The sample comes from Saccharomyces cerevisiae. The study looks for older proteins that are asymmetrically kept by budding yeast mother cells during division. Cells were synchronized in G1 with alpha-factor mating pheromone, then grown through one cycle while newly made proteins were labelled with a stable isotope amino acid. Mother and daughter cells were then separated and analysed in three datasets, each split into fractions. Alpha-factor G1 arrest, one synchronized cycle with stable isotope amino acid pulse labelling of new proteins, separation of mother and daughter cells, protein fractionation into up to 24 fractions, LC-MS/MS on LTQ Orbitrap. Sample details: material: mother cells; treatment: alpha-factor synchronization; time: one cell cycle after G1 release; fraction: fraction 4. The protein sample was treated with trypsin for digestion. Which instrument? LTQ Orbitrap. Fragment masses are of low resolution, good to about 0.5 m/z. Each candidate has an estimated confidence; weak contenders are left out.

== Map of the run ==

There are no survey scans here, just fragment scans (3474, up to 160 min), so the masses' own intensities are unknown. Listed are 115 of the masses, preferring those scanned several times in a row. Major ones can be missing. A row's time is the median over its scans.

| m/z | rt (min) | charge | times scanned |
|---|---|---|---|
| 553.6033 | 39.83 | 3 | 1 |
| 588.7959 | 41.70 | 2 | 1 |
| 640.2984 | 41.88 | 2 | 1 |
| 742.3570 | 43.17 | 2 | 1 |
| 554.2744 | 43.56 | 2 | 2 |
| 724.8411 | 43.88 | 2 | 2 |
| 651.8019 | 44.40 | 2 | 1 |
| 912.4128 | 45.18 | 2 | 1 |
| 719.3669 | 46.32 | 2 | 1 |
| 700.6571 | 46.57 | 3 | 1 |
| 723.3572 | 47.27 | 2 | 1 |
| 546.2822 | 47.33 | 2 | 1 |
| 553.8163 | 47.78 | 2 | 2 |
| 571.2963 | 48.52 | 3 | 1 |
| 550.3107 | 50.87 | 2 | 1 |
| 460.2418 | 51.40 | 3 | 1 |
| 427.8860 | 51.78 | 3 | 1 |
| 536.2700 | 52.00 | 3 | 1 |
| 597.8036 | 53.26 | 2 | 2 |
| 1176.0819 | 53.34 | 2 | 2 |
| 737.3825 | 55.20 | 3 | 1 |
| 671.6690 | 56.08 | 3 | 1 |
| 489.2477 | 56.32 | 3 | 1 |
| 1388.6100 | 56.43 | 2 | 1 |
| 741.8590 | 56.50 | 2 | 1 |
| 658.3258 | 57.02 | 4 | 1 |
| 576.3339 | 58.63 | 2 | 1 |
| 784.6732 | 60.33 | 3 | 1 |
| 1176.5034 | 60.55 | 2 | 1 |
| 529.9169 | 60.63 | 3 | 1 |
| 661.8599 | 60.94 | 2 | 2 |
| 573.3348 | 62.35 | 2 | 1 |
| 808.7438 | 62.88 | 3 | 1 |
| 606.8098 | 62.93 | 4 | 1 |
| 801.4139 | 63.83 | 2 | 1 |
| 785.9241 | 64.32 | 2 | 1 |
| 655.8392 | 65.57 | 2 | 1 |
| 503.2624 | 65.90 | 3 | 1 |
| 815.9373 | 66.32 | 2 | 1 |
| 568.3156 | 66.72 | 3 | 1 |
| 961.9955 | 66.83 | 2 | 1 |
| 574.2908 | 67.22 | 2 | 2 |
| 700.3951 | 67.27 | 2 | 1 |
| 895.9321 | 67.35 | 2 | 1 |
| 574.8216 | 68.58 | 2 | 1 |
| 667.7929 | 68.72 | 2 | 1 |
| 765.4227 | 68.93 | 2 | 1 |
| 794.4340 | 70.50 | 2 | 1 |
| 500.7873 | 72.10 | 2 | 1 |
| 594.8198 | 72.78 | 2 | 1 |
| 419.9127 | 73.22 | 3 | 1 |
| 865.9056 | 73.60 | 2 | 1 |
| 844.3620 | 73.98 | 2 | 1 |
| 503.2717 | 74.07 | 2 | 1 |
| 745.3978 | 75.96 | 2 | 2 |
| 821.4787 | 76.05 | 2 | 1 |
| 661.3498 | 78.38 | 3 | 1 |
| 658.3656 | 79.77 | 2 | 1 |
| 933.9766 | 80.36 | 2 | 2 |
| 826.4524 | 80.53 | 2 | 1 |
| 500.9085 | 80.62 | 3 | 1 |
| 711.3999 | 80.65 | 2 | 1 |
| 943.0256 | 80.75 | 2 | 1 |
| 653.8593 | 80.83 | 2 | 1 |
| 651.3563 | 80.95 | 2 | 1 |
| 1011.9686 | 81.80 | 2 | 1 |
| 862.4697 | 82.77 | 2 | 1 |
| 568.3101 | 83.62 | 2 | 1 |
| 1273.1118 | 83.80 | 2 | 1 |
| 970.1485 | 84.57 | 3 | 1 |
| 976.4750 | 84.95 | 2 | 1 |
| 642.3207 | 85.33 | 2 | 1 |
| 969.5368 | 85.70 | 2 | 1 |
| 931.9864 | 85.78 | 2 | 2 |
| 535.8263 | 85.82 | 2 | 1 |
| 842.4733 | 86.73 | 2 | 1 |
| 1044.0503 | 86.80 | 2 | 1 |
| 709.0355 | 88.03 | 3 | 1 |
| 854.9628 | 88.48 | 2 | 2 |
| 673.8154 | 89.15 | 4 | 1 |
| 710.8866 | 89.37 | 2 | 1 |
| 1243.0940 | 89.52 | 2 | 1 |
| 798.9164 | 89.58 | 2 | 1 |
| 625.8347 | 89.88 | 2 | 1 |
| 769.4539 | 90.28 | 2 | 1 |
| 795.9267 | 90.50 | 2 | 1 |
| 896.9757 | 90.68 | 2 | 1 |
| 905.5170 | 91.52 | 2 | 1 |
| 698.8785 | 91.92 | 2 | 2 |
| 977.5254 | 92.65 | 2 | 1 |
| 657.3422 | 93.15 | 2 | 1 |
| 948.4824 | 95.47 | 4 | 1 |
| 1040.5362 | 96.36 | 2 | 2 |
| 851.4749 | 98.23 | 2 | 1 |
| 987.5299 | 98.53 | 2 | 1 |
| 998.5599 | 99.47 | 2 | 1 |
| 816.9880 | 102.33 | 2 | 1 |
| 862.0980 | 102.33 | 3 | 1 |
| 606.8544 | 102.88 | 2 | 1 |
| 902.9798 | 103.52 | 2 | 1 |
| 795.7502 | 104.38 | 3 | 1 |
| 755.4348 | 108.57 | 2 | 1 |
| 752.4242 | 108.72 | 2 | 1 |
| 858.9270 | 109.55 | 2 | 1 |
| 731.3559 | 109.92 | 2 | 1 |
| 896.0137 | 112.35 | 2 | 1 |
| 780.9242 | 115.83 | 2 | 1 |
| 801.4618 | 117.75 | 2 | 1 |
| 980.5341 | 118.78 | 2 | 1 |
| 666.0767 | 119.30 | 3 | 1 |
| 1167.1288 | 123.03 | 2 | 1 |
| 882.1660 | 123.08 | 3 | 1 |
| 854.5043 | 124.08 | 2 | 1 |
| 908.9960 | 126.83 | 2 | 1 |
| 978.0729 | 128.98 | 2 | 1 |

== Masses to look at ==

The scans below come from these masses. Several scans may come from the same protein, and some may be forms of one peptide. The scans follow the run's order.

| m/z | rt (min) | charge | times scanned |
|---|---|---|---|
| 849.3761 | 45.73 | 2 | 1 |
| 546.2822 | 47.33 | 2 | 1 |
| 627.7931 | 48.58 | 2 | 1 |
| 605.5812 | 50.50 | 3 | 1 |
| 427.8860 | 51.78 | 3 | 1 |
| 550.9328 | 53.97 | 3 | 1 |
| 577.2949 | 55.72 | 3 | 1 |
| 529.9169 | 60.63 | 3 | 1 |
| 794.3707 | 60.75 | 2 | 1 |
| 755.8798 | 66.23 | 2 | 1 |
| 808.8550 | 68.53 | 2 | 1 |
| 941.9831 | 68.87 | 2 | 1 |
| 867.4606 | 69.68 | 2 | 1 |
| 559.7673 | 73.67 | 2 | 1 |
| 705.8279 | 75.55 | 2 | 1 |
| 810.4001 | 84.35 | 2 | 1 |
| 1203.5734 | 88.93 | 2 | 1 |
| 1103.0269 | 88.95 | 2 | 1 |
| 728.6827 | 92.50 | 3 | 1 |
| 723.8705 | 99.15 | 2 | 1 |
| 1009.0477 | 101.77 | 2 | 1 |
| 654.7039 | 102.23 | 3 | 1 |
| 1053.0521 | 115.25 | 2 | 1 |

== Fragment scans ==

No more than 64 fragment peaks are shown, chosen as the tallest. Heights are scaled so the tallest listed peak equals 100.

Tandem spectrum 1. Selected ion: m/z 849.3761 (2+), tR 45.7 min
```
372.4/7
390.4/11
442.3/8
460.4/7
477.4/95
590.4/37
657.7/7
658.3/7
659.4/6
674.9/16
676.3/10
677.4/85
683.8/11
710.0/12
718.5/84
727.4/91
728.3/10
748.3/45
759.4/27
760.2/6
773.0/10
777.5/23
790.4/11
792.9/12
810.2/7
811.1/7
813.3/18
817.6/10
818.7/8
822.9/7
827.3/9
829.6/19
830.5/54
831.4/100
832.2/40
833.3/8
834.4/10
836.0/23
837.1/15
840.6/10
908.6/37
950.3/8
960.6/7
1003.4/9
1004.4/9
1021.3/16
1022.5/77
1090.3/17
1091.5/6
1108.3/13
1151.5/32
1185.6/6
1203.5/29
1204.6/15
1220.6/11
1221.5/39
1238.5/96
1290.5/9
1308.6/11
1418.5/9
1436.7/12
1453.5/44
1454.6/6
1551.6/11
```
Ion assignments:
390.4	y3
477.4	y4
590.4	y5
677.4	y6
748.3	y7
908.6	y8
1022.5	y9
1151.5	y10
1238.5	y11
683.8	y12++
1453.5	y13
727.4	y13++
792.9	y14++
460.4	b4
676.3	b6
790.4	b7
950.3	b8
1021.3	b9
1108.3	b10
1221.5	b11
1308.6	b12
1436.7	b13
1551.6	b14
674.9	y12-H2O++
442.3	b4-H2O
658.3	b6-H2O
1003.4	b9-H2O
1090.3	b10-H2O
1203.5	b11-H2O
1290.5	b12-H2O
840.6	prec-H2O++
1454.6	y13 13C
What it could be:
1. IMSQSENC[+57.0215]ASLSQDK	0.99
From: U3 small nucleolar RNA-associated protein 20 (UTP20, P35194)

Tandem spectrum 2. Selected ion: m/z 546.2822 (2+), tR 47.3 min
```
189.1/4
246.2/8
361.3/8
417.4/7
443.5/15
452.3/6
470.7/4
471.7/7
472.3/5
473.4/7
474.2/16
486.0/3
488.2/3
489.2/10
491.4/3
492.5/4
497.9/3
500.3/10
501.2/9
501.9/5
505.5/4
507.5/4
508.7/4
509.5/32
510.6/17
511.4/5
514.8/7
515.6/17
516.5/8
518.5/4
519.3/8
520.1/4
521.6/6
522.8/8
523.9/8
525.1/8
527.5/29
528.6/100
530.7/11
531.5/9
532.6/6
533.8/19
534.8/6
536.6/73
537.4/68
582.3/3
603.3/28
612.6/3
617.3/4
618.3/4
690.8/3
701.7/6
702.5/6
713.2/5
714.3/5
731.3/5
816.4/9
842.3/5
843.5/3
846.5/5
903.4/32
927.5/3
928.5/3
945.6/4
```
Ion assignments:
246.2	y2
361.3	y3
474.2	y4
603.3	y5
702.5	y6
816.4	y7
903.4	y8
452.3	y8++
189.1	b2
489.2	b5
618.3	b6
731.3	b7
846.5	b8
945.6	b9
443.5	y8-H2O++
714.3	b7-NH3
927.5	b9-H2O
What it could be:
1. STSNVEIDVK	0.99
From: Importin subunit beta-5 (KAP114, P53067)

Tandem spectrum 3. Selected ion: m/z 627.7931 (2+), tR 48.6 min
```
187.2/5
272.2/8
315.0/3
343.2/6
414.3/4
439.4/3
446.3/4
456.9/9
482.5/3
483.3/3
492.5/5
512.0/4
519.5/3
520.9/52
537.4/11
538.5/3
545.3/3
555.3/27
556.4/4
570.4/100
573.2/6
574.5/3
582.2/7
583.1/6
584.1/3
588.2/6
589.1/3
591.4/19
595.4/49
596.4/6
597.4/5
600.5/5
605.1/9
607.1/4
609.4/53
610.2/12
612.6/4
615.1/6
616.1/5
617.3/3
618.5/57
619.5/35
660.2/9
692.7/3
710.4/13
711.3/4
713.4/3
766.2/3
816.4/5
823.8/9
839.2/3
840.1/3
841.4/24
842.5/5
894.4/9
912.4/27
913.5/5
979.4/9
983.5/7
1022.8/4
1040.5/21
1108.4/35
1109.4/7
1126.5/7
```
Ion assignments:
439.4	y3
595.4	y4
710.4	y5
841.4	y6
912.4	y7
456.9	y7++
983.5	y8
492.5	y8++
1040.5	y9
520.9	y9++
570.4	y10++
272.2	b3
343.2	b4
414.3	b5
545.3	b6
660.2	b7
816.4	b8
979.4	b9
1108.4	b10
894.4	y7-H2O
187.2	a2
618.5	prec-H2O++
596.4	y4 13C
711.3	y5 13C
842.5	y6 13C
913.5	y7 13C
1109.4	b10 13C
What it could be:
1. DVGAAMDRYEK	0.99
From: Arginine--tRNA ligase, cytoplasmic (YDR341C, Q05506)

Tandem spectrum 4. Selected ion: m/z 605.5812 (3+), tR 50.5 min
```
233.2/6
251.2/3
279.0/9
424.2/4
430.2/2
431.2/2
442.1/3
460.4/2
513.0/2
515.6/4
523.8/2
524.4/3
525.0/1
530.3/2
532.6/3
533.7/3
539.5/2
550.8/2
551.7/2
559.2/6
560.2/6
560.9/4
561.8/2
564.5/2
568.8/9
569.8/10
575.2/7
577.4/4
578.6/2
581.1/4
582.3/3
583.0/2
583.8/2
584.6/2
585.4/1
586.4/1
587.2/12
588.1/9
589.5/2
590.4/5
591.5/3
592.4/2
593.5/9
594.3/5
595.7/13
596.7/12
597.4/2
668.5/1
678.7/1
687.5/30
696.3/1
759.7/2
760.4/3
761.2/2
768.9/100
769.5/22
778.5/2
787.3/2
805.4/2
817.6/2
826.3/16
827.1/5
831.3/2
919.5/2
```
Ion assignments:
919.5	y7
460.4	y7++
524.4	y8++
687.5	y10++
768.9	y11++
279.0	b2
442.1	b3
587.2	b4-H2O
251.2	a2
What it could be:
1. YDYYYQNHEDYNK	0.99
From: Meiotic sister-chromatid recombination protein 3 (MSC3, Q05812)

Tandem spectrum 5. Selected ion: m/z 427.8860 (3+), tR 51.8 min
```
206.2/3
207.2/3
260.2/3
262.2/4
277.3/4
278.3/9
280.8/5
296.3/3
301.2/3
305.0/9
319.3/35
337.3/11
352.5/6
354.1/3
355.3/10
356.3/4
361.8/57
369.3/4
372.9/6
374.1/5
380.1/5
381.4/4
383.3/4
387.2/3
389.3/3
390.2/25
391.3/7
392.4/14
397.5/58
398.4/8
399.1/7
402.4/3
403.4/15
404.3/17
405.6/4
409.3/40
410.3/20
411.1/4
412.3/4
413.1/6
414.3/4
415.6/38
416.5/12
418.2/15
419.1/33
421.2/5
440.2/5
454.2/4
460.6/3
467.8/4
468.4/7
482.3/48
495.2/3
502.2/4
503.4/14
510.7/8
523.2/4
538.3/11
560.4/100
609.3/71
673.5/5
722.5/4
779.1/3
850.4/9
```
Ion assignments:
262.2	y2
319.3	y3
503.4	y5
560.4	y6
280.8	y6++
673.5	y7
337.3	y7++
372.9	y8++
409.3	b4
538.3	b5
609.3	b6
305.0	b6++
722.5	b7
361.8	b7++
390.2	b8++
850.4	b9
482.3	b10++
301.2	y3-H2O
What it could be:
1. HEAAEALGALGDK	0.99
From: Deoxyhypusine hydroxylase (LIA1, P47120)

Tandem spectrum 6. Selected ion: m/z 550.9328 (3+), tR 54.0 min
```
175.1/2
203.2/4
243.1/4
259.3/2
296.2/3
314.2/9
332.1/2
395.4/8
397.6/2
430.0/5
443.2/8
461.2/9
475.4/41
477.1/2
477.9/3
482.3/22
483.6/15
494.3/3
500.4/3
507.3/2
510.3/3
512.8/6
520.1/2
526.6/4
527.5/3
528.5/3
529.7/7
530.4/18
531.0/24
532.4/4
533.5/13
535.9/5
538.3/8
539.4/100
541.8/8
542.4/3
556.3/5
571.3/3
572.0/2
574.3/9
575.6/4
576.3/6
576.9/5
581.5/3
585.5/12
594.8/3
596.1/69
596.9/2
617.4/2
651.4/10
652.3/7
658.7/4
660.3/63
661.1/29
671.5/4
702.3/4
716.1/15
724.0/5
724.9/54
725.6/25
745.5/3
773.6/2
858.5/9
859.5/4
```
Ion assignments:
482.3	y4
581.5	y5
475.4	y8++
539.4	y9++
596.1	y10++
660.3	y11++
724.9	y12++
483.6	y12+++
203.2	b2
332.1	b3
461.2	b4
574.3	b5
702.3	b6
500.4	b8++
535.9	b9++
585.5	b10++
530.4	y9-H2O++
651.4	y11-H2O++
716.1	y12-H2O++
314.2	b3-H2O
443.2	b4-H2O
556.3	b5-H2O
175.1	a2
What it could be:
1. DSEEIQC[+57.0215]HAVSTLR[+6.0201]	0.99
From: Vacuolar protein 8 (VAC8, P39968)

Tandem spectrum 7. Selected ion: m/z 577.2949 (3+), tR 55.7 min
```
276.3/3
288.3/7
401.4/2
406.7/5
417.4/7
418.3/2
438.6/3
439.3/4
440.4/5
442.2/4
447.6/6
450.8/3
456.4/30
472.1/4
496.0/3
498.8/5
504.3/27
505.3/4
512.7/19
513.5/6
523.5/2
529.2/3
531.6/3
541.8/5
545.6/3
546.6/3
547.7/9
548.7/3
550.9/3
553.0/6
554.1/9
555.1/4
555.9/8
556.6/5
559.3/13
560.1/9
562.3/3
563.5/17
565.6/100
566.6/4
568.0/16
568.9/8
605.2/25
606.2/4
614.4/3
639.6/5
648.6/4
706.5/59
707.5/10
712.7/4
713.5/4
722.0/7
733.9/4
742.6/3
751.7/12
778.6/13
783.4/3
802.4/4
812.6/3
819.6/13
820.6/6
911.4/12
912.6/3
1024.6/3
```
Ion assignments:
288.3	y2
417.4	y3
504.3	y4
605.2	y5
706.5	y6
819.6	y7
751.7	y13++
472.1	b4
406.7	b7++
911.4	b8
456.4	b8++
1024.6	b9
512.7	b9++
563.5	b10++
722.0	b13++
778.6	b14++
418.3	y3 13C
505.3	y4 13C
606.2	y5 13C
707.5	y6 13C
820.6	y7 13C
912.6	b8 13C
What it could be:
1. NNDKPQDVITTSEIR	0.99
From: Uncharacterized protein YFR016C (YFR016C, P43597)

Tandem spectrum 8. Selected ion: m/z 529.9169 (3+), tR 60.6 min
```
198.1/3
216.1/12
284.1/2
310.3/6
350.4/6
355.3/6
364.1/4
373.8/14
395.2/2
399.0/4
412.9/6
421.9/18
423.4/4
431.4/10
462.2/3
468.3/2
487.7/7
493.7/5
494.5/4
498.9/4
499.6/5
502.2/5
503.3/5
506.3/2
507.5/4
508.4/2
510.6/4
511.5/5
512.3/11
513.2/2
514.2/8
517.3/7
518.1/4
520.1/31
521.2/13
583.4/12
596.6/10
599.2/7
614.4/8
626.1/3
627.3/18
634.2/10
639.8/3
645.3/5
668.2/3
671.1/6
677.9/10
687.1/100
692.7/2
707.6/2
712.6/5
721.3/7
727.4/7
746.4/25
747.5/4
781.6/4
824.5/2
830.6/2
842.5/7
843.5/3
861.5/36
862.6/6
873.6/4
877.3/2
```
Ion assignments:
310.3	y2
423.4	y3
583.4	y4
746.4	y5
373.8	y5++
861.5	y6
431.4	y6++
687.1	y11++
216.1	b2
614.4	b6
727.4	b7
842.5	b8
421.9	b8++
503.3	b9++
639.8	b11++
677.9	y11-H2O++
747.5	y5 13C
843.5	b8 13C
862.6	y6 13C
What it could be:
1. SKPGEDLDYC[+57.0215]IYK	0.99
From: Oxysterol-binding protein homolog 6 (OSH6, Q02201)

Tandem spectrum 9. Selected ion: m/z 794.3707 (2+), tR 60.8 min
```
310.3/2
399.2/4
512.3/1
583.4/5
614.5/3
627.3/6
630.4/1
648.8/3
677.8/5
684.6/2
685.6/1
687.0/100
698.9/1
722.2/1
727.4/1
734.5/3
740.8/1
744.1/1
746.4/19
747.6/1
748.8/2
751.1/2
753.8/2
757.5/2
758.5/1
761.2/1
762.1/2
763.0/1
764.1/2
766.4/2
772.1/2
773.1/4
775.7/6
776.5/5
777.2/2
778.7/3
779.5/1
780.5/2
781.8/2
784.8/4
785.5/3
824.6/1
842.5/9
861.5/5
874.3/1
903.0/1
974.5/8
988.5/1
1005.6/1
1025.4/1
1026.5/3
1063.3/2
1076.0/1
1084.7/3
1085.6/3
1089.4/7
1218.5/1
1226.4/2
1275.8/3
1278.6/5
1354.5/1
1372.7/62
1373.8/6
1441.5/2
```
The same neutral mass as scan 8, in a different charge state and at about the same time. Shared peaks include scan 8's b6, b8, y2, y4, y5, y6 and y11++.
Ion assignments:
310.3	y2
583.4	y4
746.4	y5
861.5	y6
974.5	y7
1089.4	y8
1275.8	y10
1372.7	y11
687.0	y11++
614.5	b6
842.5	b8
1278.6	b11
785.5	prec-H2O++
747.6	y5 13C
1373.8	y11 13C
What it could be:
1. SKPGEDLDYC[+57.0215]IYK	0.99
From: Oxysterol-binding protein homolog 6 (OSH6, Q02201)

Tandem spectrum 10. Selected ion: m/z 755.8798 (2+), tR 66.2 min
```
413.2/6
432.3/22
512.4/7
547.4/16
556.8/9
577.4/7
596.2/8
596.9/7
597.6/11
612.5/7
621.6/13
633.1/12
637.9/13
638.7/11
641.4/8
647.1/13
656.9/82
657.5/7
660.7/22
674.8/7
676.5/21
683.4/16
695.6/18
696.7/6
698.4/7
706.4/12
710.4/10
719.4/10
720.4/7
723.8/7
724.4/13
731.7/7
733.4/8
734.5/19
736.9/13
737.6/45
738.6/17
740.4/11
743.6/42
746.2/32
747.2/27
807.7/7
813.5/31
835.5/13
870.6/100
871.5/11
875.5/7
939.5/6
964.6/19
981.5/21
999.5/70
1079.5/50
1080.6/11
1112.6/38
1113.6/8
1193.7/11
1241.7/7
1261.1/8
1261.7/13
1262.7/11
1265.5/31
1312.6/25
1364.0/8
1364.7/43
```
Ion assignments:
432.3	y3
547.4	y4
676.5	y5
813.5	y6
870.6	y7
999.5	y8
1112.6	y9
556.8	y9++
1241.7	y10
621.6	y10++
1312.6	y11
656.9	y11++
706.4	y12++
512.4	b5
641.4	b6
698.4	b7
835.5	b8
964.6	b9
1079.5	b10
1265.5	b11
1364.7	b12
981.5	y8-H2O
612.5	y10-H2O++
871.5	y7 13C
1080.6	b10 13C
1113.6	y9 13C
What it could be:
1. VVAELEGHEDWVK	0.99
From: Elongator complex protein 2 (ELP2, P42935)

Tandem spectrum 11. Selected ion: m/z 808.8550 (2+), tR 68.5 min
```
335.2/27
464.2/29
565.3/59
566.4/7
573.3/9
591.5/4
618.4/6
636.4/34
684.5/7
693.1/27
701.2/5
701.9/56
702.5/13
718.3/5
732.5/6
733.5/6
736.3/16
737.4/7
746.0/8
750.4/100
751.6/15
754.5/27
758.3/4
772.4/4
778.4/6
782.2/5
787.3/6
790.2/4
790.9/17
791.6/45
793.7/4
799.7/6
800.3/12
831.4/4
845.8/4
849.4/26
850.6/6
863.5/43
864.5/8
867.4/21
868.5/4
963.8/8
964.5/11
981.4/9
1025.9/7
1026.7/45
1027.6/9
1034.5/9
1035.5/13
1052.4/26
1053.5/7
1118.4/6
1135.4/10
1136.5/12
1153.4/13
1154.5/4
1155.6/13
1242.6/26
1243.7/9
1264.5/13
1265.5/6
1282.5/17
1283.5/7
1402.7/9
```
Ion assignments:
335.2	y2
464.2	y3
565.3	y4
636.4	y5
750.4	y6
863.5	y7
1026.7	y8
1155.6	y9
1242.6	y10
1402.7	y11
701.9	y11++
591.5	b5
754.5	b6
867.4	b7
981.4	b8
1153.4	b10
1282.5	b11
618.4	y5-H2O
732.5	y6-H2O
733.5	y6-NH3
573.3	b5-H2O
736.3	b6-H2O
849.4	b7-H2O
964.5	b8-NH3
1034.5	b9-H2O
1035.5	b9-NH3
1136.5	b10-NH3
566.4	y4 13C
751.6	y6 13C
850.6	b7-H2O 13C
864.5	y7 13C
868.5	b7 13C
1027.6	y8 13C
1154.5	b10 13C
1243.7	y10 13C
1283.5	b11 13C
What it could be:
1. TLC[+57.0215]SEYLNATEC[+57.0215]R	0.99
From: E3 ubiquitin-protein ligase UBR1 (UBR1, P19812)

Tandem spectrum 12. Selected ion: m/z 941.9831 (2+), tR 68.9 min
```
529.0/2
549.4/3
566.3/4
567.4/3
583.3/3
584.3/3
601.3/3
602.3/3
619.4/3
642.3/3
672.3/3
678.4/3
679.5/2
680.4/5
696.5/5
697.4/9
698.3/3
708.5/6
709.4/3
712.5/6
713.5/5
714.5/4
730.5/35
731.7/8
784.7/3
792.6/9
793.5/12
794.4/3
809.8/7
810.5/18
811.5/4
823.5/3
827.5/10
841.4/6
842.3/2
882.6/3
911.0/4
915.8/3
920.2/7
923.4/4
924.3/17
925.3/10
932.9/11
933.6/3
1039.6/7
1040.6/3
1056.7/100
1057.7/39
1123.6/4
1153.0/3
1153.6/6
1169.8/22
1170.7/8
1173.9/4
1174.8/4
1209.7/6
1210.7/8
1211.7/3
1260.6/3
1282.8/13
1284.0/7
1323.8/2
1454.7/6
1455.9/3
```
Ion assignments:
730.5	y6
1056.7	y9
1169.8	y10
1282.8	y11
601.3	b6
827.5	b8
1153.6	b11
712.5	y6-H2O
1039.6	y9-NH3
583.3	b6-H2O
584.3	b6-NH3
696.5	b7-H2O
697.4	b7-NH3
810.5	b8-NH3
932.9	prec-H2O++
698.3	b7-NH3 13C
731.7	y6 13C
811.5	b8-NH3 13C
1040.6	y9-NH3 13C
1057.7	y9 13C
1170.7	y10 13C
1284.0	y11 13C
What it could be:
1. NSNLGDIIPNDQGEIKR	0.99
From: Transposon Ty2-LR2 Gag-Pol polyprotein (TY2B-LR2, P0C2J5) (or a close relative)

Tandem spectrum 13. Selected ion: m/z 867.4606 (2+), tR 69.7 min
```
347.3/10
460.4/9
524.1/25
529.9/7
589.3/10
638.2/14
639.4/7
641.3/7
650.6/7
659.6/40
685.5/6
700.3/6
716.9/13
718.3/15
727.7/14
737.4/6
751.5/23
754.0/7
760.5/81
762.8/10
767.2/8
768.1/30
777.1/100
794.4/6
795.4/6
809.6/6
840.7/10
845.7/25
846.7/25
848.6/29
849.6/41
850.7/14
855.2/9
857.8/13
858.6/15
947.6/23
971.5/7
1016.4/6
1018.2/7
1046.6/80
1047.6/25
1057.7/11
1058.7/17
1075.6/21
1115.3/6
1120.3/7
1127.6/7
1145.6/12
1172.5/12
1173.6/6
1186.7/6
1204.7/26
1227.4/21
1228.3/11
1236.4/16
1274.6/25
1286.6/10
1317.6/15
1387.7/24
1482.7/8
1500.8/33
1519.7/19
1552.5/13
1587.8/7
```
Ion assignments:
347.3	y3
460.4	y4
589.3	y5
718.3	y6
846.7	y7
947.6	y8
1075.6	y9
1204.7	y10
1317.6	y11
716.9	y12++
1519.7	y13
760.5	y13++
1016.4	b9
1145.6	b10
1274.6	b11
1387.7	b12
1500.8	b13
1587.8	b14
794.4	b14++
700.3	y6-H2O
1057.7	y9-H2O
1186.7	y10-H2O
641.3	b6-H2O
1127.6	b10-H2O
1482.7	b13-H2O
659.6	y11++ or b6
858.6	prec-H2O++
What it could be:
1. TISDLEQTKEEIISK	0.99
From: Intracellular protein transport protein USO1 (USO1, P25386)

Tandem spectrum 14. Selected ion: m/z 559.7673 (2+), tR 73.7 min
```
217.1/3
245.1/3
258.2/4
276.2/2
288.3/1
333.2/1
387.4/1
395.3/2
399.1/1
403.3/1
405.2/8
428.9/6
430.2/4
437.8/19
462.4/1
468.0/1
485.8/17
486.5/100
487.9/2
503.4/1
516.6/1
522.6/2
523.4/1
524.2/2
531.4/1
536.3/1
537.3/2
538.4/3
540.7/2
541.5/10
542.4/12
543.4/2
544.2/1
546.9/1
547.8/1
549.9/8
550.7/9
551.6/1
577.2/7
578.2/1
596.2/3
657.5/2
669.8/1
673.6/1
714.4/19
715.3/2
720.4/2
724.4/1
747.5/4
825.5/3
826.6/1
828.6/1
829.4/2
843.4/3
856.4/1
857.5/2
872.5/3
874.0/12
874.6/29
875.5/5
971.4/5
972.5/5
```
Ion assignments:
542.4	y4
657.5	y5
714.4	y6
437.8	y7++
971.4	y8
486.5	y8++
245.1	b2
405.2	b3
577.2	b5
217.1	a2
550.7	prec-H2O++
543.4	y4 13C
578.2	b5 13C
715.3	y6 13C
What it could be:
1. FPC[+57.0215]GDFLEK[+6.0201]	0.99
From: Arginine--tRNA ligase, cytoplasmic (YDR341C, Q05506)

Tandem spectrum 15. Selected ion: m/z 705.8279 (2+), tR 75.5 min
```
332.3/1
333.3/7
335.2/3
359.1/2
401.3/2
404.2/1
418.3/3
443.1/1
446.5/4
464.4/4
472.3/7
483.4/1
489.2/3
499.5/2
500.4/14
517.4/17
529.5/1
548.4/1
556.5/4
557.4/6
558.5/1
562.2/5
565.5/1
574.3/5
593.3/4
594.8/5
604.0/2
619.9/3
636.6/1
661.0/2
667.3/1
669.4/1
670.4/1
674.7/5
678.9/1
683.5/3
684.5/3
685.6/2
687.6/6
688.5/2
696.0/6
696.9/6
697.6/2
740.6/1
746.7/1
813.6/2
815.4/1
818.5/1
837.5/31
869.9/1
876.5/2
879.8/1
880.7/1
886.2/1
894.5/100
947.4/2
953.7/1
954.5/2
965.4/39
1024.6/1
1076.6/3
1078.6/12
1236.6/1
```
Ion assignments:
335.2	y2
464.4	y3
593.3	y4
837.5	y6
894.5	y7
965.4	y8
1078.6	y9
604.0	y10++
333.3	b3
517.4	b5
574.3	b6
1076.6	b10
499.5	b5-H2O
500.4	b5-NH3
556.5	b6-H2O
557.4	b6-NH3
418.3	a4
696.9	prec-H2O++
558.5	b6-NH3 13C
What it could be:
1. FGQLAGPFEEC[+57.0215]R	0.99
From: Probable dipeptidyl peptidase 3 (YOL057W, Q08225)

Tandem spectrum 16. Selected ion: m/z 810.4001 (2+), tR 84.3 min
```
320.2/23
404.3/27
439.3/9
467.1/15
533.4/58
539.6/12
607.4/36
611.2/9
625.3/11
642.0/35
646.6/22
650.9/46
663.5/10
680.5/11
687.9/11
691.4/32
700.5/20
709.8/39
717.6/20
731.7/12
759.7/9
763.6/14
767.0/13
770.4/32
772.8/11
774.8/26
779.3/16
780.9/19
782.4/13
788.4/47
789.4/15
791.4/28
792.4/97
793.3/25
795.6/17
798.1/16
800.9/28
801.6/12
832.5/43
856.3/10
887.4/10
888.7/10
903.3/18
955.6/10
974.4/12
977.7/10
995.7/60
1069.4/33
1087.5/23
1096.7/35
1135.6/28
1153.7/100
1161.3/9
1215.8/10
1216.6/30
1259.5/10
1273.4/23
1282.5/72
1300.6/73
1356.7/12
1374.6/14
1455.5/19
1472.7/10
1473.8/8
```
Ion assignments:
404.3	y4
533.4	y5
717.6	y7
832.5	y8
995.7	y9
1096.7	y10
1153.7	y11
1300.6	y12
650.9	y12++
320.2	b3
625.3	b6
788.4	b7
974.4	b9
1087.5	b10
1216.6	b11
1374.6	b13
1135.6	y11-H2O
607.4	b6-H2O
770.4	b7-H2O
1356.7	b13-H2O
439.3	a4
700.5	y7-NH3 or y13++
801.6	prec-H2O++
789.4	b7 13C
What it could be:
1. GYVFGTYDAIEGTVK	0.99
From: Oxysterol-binding protein homolog 6 (OSH6, Q02201)

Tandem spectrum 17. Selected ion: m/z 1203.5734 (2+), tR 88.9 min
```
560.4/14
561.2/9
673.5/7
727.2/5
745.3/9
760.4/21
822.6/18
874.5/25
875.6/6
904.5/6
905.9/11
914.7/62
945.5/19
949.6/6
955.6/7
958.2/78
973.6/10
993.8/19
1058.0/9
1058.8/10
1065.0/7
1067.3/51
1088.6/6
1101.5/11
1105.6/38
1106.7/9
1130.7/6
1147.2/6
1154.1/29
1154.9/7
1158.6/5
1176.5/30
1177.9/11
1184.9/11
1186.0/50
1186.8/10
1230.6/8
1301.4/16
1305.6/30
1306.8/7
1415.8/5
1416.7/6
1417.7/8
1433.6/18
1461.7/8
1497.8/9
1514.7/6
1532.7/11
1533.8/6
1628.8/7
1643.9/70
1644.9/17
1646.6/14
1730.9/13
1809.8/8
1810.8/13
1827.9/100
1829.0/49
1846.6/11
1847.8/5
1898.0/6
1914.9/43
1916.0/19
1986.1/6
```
Ion assignments:
560.4	y5
673.5	y6
760.4	y7
874.5	y8
945.5	y9
1105.6	y10
1176.5	y11
1305.6	y12
1433.6	y13
1643.9	y15
822.6	y15++
1730.9	y16
1827.9	y17
914.7	y17++
1914.9	y18
958.2	y18++
1986.1	y19
993.8	y19++
1067.3	y20++
1147.2	y21++
973.6	b9
1101.5	b10
1230.6	b11
1461.7	b13
1532.7	b14
1088.6	y10-NH3
1158.6	y11-H2O
1415.8	y13-H2O
1416.7	y13-NH3
1809.8	y17-H2O
1810.8	y17-NH3
1898.0	y18-NH3
1058.0	y20-H2O++
745.3	b7-H2O
955.6	b9-H2O
1514.7	b14-H2O
1628.8	b15-H2O
875.6	y8 13C
1106.7	y10 13C
1306.8	y12 13C
1533.8	b14 13C
1644.9	y15 13C
1829.0	y17 13C
1916.0	y18 13C
What it could be:
1. IC[+57.0215]FASPSPLQEAC[+57.0215]ANSINDALK	0.99
From: Probable kynurenine--oxoglutarate transaminase BNA3 (BNA3, P47039)

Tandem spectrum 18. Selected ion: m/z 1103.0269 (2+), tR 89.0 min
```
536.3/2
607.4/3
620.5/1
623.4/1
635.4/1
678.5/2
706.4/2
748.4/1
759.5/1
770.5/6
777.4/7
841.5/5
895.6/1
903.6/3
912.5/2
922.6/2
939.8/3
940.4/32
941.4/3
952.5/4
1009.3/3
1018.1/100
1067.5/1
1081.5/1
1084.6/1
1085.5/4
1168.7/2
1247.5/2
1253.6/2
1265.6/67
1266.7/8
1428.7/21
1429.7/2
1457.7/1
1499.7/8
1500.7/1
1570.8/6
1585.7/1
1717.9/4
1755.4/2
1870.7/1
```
Ion assignments:
748.4	y7
952.5	y9
1265.6	y12
1428.7	y13
1499.7	y14
1570.8	y15
1717.9	y16
1018.1	y19++
706.4	b7
777.4	b8
940.4	b9
1253.6	b12
1457.7	b14
1247.5	y12-H2O
922.6	b9-H2O
607.4	a6
678.5	a7
941.4	b9 13C
1266.7	y12 13C
1500.7	y14 13C
What it could be:
1. AVPGYFAAYPSEGFQGLDSTK	0.99
From: Probable phosphoglycerate mutase PMU1 (PMU1, P36069)

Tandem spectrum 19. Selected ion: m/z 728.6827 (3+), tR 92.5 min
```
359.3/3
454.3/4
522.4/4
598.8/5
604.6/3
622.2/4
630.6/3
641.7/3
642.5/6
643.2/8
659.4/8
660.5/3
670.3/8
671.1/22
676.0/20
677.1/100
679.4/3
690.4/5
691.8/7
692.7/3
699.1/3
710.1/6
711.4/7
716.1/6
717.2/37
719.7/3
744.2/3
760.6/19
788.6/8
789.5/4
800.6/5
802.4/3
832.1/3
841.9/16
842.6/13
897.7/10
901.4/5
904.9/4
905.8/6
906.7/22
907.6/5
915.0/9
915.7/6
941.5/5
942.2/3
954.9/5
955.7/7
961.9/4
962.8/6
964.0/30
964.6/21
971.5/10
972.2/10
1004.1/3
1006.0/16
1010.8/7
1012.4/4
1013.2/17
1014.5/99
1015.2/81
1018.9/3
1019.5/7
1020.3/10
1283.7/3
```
Ion assignments:
1283.7	y10
642.5	y10++
691.8	y11++
841.9	y13++
906.7	y14++
964.0	y15++
643.2	y15+++
1014.5	y16++
677.1	y16+++
802.4	b7
901.4	b8
760.6	y12++ or b13++
897.7	y14-H2O++ or y14-NH3++
What it could be:
1. GVTDEYHVFNDLEHFVEK[+6.0201]	0.90
From: Monoglyceride lipase (YJU3, P28321)

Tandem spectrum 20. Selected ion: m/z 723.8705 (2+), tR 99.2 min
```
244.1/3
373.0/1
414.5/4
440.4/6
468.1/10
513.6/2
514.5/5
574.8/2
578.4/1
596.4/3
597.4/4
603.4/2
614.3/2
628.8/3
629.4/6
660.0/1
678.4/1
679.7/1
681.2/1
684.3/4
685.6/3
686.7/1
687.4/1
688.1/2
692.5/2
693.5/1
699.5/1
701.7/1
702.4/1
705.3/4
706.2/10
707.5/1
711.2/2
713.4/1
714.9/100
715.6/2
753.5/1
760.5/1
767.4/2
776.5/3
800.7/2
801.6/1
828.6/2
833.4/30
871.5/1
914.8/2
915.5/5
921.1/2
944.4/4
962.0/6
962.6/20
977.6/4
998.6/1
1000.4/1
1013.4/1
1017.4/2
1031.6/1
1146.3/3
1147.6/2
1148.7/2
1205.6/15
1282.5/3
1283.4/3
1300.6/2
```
Ion assignments:
514.5	y4
629.4	y5
776.5	y6
833.4	y7
962.6	y8
1205.6	y10
944.4	y8-H2O
468.1	b4-NH3
596.4	b5-H2O
597.4	b5-NH3
915.5	b8-H2O
714.9	prec-H2O++
What it could be:
1. QIGWEGFDTFLK[+6.0201]	0.99
From: General negative regulator of transcription subunit 1 (CDC39, P25655)

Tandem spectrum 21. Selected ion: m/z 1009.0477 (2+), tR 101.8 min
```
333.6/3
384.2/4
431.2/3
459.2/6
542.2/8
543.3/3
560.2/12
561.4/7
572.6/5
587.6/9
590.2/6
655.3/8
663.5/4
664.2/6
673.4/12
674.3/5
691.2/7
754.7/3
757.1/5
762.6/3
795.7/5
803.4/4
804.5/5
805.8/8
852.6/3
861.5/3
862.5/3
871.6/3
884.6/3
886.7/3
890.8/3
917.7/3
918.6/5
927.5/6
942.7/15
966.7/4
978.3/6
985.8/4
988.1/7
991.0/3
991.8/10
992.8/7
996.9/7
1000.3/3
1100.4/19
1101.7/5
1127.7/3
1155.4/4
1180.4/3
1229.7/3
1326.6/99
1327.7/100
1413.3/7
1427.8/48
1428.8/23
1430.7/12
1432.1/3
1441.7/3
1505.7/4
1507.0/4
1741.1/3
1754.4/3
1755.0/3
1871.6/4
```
Ion assignments:
587.6	y5
803.4	y7
1100.4	y10
1229.7	y11
1326.6	y12
1427.8	y13
927.5	y17++
590.2	b5
691.2	b6
1127.7	b10
1430.7	b13
459.2	b4-H2O
673.4	b6-H2O
663.5	a6
542.2	y10-H2O++ or y10-NH3++
805.8	y15-H2O++ or y15-NH3++
674.3	b6-H2O 13C
1327.7	y12 13C
1428.8	y13 13C
What it could be:
1. YILSLTPEPLSTDPLMVK	0.99
From: Putative tyrosine-protein phosphatase OCA6 (OCA6, Q12454)

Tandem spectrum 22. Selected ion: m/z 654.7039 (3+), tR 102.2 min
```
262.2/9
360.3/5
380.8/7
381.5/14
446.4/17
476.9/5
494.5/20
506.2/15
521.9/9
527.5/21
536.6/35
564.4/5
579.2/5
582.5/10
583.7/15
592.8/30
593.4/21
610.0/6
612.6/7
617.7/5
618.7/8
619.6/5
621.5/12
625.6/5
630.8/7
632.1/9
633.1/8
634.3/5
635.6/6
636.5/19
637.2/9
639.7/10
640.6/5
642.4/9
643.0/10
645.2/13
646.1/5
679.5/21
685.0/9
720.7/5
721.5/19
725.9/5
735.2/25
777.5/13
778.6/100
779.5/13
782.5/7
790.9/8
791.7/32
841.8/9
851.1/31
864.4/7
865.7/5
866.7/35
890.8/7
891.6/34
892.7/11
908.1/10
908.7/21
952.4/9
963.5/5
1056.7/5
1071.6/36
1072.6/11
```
Ion assignments:
494.5	y4
593.4	y5
721.5	y6
778.6	y7
891.6	y8
446.4	y8++
866.7	y15++
1071.6	b9
536.6	b9++
592.8	b10++
621.5	b11++
735.2	b13++
791.7	b14++
360.3	b3-H2O
527.5	b9-H2O++
782.5	b14-H2O++
779.5	y7 13C
892.7	y8 13C
1072.6	b9 13C
What it could be:
1. TEFK[+6.0201]PFDSLIGQVILDK[+6.0201]	0.99
From: tRNA (guanine(37)-N(1))-methyltransferase (TRM5, P38793)

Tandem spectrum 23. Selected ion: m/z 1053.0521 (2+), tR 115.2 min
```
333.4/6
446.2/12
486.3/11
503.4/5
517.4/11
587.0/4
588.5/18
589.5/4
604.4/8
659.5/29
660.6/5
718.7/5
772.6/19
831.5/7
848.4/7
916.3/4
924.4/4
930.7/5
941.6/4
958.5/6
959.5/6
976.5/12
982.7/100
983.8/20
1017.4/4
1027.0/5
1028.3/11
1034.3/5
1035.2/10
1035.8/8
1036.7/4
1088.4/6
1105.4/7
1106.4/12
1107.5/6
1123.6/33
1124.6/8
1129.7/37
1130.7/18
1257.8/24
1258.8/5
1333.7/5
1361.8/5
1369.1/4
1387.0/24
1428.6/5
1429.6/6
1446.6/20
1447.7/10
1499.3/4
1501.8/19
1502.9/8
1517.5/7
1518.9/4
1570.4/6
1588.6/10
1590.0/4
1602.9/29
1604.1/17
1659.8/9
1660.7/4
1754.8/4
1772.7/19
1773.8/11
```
Ion assignments:
333.4	y3
446.2	y4
517.4	y5
588.5	y6
659.5	y7
772.6	y8
982.7	y10
1129.7	y11
1257.8	y12
1387.0	y13
1501.8	y14
1602.9	y15
503.4	b5
604.4	b6
848.4	b8
976.5	b9
1123.6	b10
1333.7	b12
1446.6	b13
1659.8	b16
486.3	b5-NH3
831.5	b8-NH3
958.5	b9-H2O
1105.4	b10-H2O
1106.4	b10-NH3
589.5	y6 13C
660.6	y7 13C
983.8	y10 13C
1107.5	b10-NH3 13C
1124.6	b10 13C
1130.7	y11 13C
1258.8	y12 13C
1447.7	b13 13C
1502.9	y14 13C
1604.1	y15 13C
1660.7	b16 13C
What it could be:
1. GFANITDEQFPLLAAAITGR	0.99
From: ABC1 family protein MCP2 (MCP2, Q06567)

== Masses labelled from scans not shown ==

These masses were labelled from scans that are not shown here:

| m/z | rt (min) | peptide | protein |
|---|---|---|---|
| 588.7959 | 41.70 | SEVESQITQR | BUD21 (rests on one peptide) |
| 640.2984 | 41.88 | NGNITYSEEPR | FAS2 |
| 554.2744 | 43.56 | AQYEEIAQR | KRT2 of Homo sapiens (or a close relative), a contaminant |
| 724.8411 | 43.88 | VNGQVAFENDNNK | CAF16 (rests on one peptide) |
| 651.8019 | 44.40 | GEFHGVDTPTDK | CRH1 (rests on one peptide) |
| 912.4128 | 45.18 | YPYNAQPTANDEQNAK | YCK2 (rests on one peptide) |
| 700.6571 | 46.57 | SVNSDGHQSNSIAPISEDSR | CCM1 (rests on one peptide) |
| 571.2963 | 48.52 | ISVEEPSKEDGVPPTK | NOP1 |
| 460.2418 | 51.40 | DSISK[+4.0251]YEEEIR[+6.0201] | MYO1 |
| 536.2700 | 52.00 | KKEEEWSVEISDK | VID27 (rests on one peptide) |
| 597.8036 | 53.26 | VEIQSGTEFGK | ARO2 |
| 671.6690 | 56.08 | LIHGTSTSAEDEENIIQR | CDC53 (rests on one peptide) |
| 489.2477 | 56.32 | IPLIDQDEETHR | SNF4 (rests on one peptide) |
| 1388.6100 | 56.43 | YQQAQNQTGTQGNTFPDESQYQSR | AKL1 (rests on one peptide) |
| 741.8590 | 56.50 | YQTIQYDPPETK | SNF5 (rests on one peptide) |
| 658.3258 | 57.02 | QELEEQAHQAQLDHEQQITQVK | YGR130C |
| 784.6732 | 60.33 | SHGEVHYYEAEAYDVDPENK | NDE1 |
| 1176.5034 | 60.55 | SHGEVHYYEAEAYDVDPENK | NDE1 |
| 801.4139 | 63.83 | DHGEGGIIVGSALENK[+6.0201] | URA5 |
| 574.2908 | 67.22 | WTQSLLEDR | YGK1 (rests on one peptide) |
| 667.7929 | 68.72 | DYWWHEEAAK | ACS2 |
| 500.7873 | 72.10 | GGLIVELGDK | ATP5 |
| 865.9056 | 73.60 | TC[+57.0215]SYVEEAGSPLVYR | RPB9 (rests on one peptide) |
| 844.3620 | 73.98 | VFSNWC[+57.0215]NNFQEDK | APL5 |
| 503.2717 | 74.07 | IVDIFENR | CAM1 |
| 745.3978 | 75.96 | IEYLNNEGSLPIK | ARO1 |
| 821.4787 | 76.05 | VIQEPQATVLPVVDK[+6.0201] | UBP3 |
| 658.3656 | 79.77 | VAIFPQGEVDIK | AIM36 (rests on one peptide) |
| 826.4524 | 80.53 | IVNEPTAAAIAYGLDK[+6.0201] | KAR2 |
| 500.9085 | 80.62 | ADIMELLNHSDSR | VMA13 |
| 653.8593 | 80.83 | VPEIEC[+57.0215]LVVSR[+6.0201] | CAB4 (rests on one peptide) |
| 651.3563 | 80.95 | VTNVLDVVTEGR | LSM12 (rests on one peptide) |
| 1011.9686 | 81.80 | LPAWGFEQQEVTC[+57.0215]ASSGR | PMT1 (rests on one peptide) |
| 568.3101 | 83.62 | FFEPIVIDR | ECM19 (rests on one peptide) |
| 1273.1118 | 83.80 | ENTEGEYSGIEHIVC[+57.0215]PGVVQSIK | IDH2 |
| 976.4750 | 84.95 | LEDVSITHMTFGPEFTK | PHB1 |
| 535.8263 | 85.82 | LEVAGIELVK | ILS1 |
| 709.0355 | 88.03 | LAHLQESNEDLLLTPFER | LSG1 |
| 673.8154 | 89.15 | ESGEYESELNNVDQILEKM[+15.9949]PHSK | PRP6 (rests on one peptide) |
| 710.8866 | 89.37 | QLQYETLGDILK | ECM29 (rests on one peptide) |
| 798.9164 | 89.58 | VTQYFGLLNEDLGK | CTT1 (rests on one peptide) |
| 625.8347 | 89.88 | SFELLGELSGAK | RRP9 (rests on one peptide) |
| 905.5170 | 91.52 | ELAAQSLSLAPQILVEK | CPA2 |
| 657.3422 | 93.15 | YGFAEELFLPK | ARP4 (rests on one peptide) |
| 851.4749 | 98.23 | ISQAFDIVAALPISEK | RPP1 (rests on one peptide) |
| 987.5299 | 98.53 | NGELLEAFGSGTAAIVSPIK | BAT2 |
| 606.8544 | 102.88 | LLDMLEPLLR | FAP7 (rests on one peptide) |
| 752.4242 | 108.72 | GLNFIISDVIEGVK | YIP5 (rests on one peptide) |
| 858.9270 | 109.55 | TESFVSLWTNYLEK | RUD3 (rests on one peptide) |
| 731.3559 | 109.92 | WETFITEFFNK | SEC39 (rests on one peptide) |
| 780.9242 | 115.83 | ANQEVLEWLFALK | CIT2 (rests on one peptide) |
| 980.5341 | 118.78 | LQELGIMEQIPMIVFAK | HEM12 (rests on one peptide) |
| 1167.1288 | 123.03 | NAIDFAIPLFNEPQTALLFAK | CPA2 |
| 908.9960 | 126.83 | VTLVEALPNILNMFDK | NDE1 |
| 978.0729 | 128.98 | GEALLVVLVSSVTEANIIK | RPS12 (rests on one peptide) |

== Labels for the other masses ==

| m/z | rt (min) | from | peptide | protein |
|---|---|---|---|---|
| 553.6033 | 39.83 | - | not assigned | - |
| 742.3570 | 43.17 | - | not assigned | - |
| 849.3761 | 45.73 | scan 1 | IMSQSENC[+57.0215]ASLSQDK | UTP20 |
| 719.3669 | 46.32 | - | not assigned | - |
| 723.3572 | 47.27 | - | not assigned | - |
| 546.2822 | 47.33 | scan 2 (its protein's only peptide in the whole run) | STSNVEIDVK | KAP114 (rests on one peptide) |
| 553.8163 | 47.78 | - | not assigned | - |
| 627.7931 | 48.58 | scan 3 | DVGAAMDRYEK | YDR341C |
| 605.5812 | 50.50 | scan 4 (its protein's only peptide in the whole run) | YDYYYQNHEDYNK | MSC3 (rests on one peptide) |
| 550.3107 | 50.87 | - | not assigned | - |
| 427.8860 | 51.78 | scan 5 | HEAAEALGALGDK | LIA1 |
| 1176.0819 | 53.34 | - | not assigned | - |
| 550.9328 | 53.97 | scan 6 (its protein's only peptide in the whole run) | DSEEIQC[+57.0215]HAVSTLR[+6.0201] | VAC8 (rests on one peptide) |
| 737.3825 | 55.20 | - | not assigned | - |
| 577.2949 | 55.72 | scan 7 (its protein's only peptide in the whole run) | NNDKPQDVITTSEIR | YFR016C (rests on one peptide) |
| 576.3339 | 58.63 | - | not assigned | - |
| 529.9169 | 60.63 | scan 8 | SKPGEDLDYC[+57.0215]IYK | OSH6 |
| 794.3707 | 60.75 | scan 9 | SKPGEDLDYC[+57.0215]IYK | OSH6 |
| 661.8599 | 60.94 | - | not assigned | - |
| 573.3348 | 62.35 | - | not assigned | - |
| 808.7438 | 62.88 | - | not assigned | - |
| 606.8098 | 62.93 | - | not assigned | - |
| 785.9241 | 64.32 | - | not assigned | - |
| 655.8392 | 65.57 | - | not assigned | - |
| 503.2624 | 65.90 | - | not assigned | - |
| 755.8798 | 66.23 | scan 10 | VVAELEGHEDWVK | ELP2 |
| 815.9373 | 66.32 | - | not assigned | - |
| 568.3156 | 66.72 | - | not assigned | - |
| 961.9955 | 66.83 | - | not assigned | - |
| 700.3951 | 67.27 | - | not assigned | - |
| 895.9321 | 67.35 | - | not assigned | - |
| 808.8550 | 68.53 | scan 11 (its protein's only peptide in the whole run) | TLC[+57.0215]SEYLNATEC[+57.0215]R | UBR1 (rests on one peptide) |
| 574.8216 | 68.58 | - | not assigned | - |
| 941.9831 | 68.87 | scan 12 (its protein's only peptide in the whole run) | NSNLGDIIPNDQGEIKR | TY2B-LR2 (or a close relative) (rests on one peptide) |
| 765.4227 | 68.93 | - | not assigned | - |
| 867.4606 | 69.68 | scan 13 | TISDLEQTKEEIISK | USO1 |
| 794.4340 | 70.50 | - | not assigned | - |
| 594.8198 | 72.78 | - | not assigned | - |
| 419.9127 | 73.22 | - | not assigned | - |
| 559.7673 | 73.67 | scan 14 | FPC[+57.0215]GDFLEK[+6.0201] | YDR341C |
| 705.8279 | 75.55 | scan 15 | FGQLAGPFEEC[+57.0215]R | YOL057W |
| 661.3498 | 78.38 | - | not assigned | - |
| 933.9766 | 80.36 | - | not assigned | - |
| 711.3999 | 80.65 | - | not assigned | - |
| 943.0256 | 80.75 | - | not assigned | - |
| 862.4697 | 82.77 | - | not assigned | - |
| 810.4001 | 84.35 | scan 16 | GYVFGTYDAIEGTVK | OSH6 |
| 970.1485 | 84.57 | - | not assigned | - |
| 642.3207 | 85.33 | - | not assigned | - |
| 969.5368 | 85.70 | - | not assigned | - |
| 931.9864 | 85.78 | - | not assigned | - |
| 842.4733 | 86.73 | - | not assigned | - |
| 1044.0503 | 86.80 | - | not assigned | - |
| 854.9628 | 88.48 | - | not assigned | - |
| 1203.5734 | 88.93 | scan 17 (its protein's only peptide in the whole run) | IC[+57.0215]FASPSPLQEAC[+57.0215]ANSINDALK | BNA3 (rests on one peptide) |
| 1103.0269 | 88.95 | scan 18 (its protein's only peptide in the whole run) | AVPGYFAAYPSEGFQGLDSTK | PMU1 (rests on one peptide) |
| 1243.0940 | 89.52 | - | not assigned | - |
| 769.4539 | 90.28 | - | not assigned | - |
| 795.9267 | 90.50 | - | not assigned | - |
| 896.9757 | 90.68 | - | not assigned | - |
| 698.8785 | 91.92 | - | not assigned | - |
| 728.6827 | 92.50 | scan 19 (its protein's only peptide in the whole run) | GVTDEYHVFNDLEHFVEK[+6.0201] | YJU3 (rests on one peptide) |
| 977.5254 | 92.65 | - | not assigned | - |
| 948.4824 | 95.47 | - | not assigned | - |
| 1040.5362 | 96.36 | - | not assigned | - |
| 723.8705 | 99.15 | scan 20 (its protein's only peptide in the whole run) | QIGWEGFDTFLK[+6.0201] | CDC39 (rests on one peptide) |
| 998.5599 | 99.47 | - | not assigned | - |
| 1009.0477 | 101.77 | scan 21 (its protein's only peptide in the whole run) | YILSLTPEPLSTDPLMVK | OCA6 (rests on one peptide) |
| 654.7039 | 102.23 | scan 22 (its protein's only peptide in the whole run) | TEFK[+6.0201]PFDSLIGQVILDK[+6.0201] | TRM5 (rests on one peptide) |
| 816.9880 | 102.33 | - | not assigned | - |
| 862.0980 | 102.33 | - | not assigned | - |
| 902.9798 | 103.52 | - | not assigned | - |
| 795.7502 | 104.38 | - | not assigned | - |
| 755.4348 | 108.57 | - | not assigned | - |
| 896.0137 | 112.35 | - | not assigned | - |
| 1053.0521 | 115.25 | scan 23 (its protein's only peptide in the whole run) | GFANITDEQFPLLAAAITGR | MCP2 (rests on one peptide) |
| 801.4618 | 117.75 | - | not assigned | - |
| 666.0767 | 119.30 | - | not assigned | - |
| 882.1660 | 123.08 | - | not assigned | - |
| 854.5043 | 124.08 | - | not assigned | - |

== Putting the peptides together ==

- Scans 3 and 14: 2 peptides of Arginine--tRNA ligase, cytoplasmic (YDR341C, Q05506). These scans cover residues 94-102 and 351-361 of its 607 residues.
- Scans 8, 9 and 16: 2 peptides of Oxysterol-binding protein homolog 6 (OSH6, Q02201). These scans cover residues 257-271 and 380-392 of its 448 residues.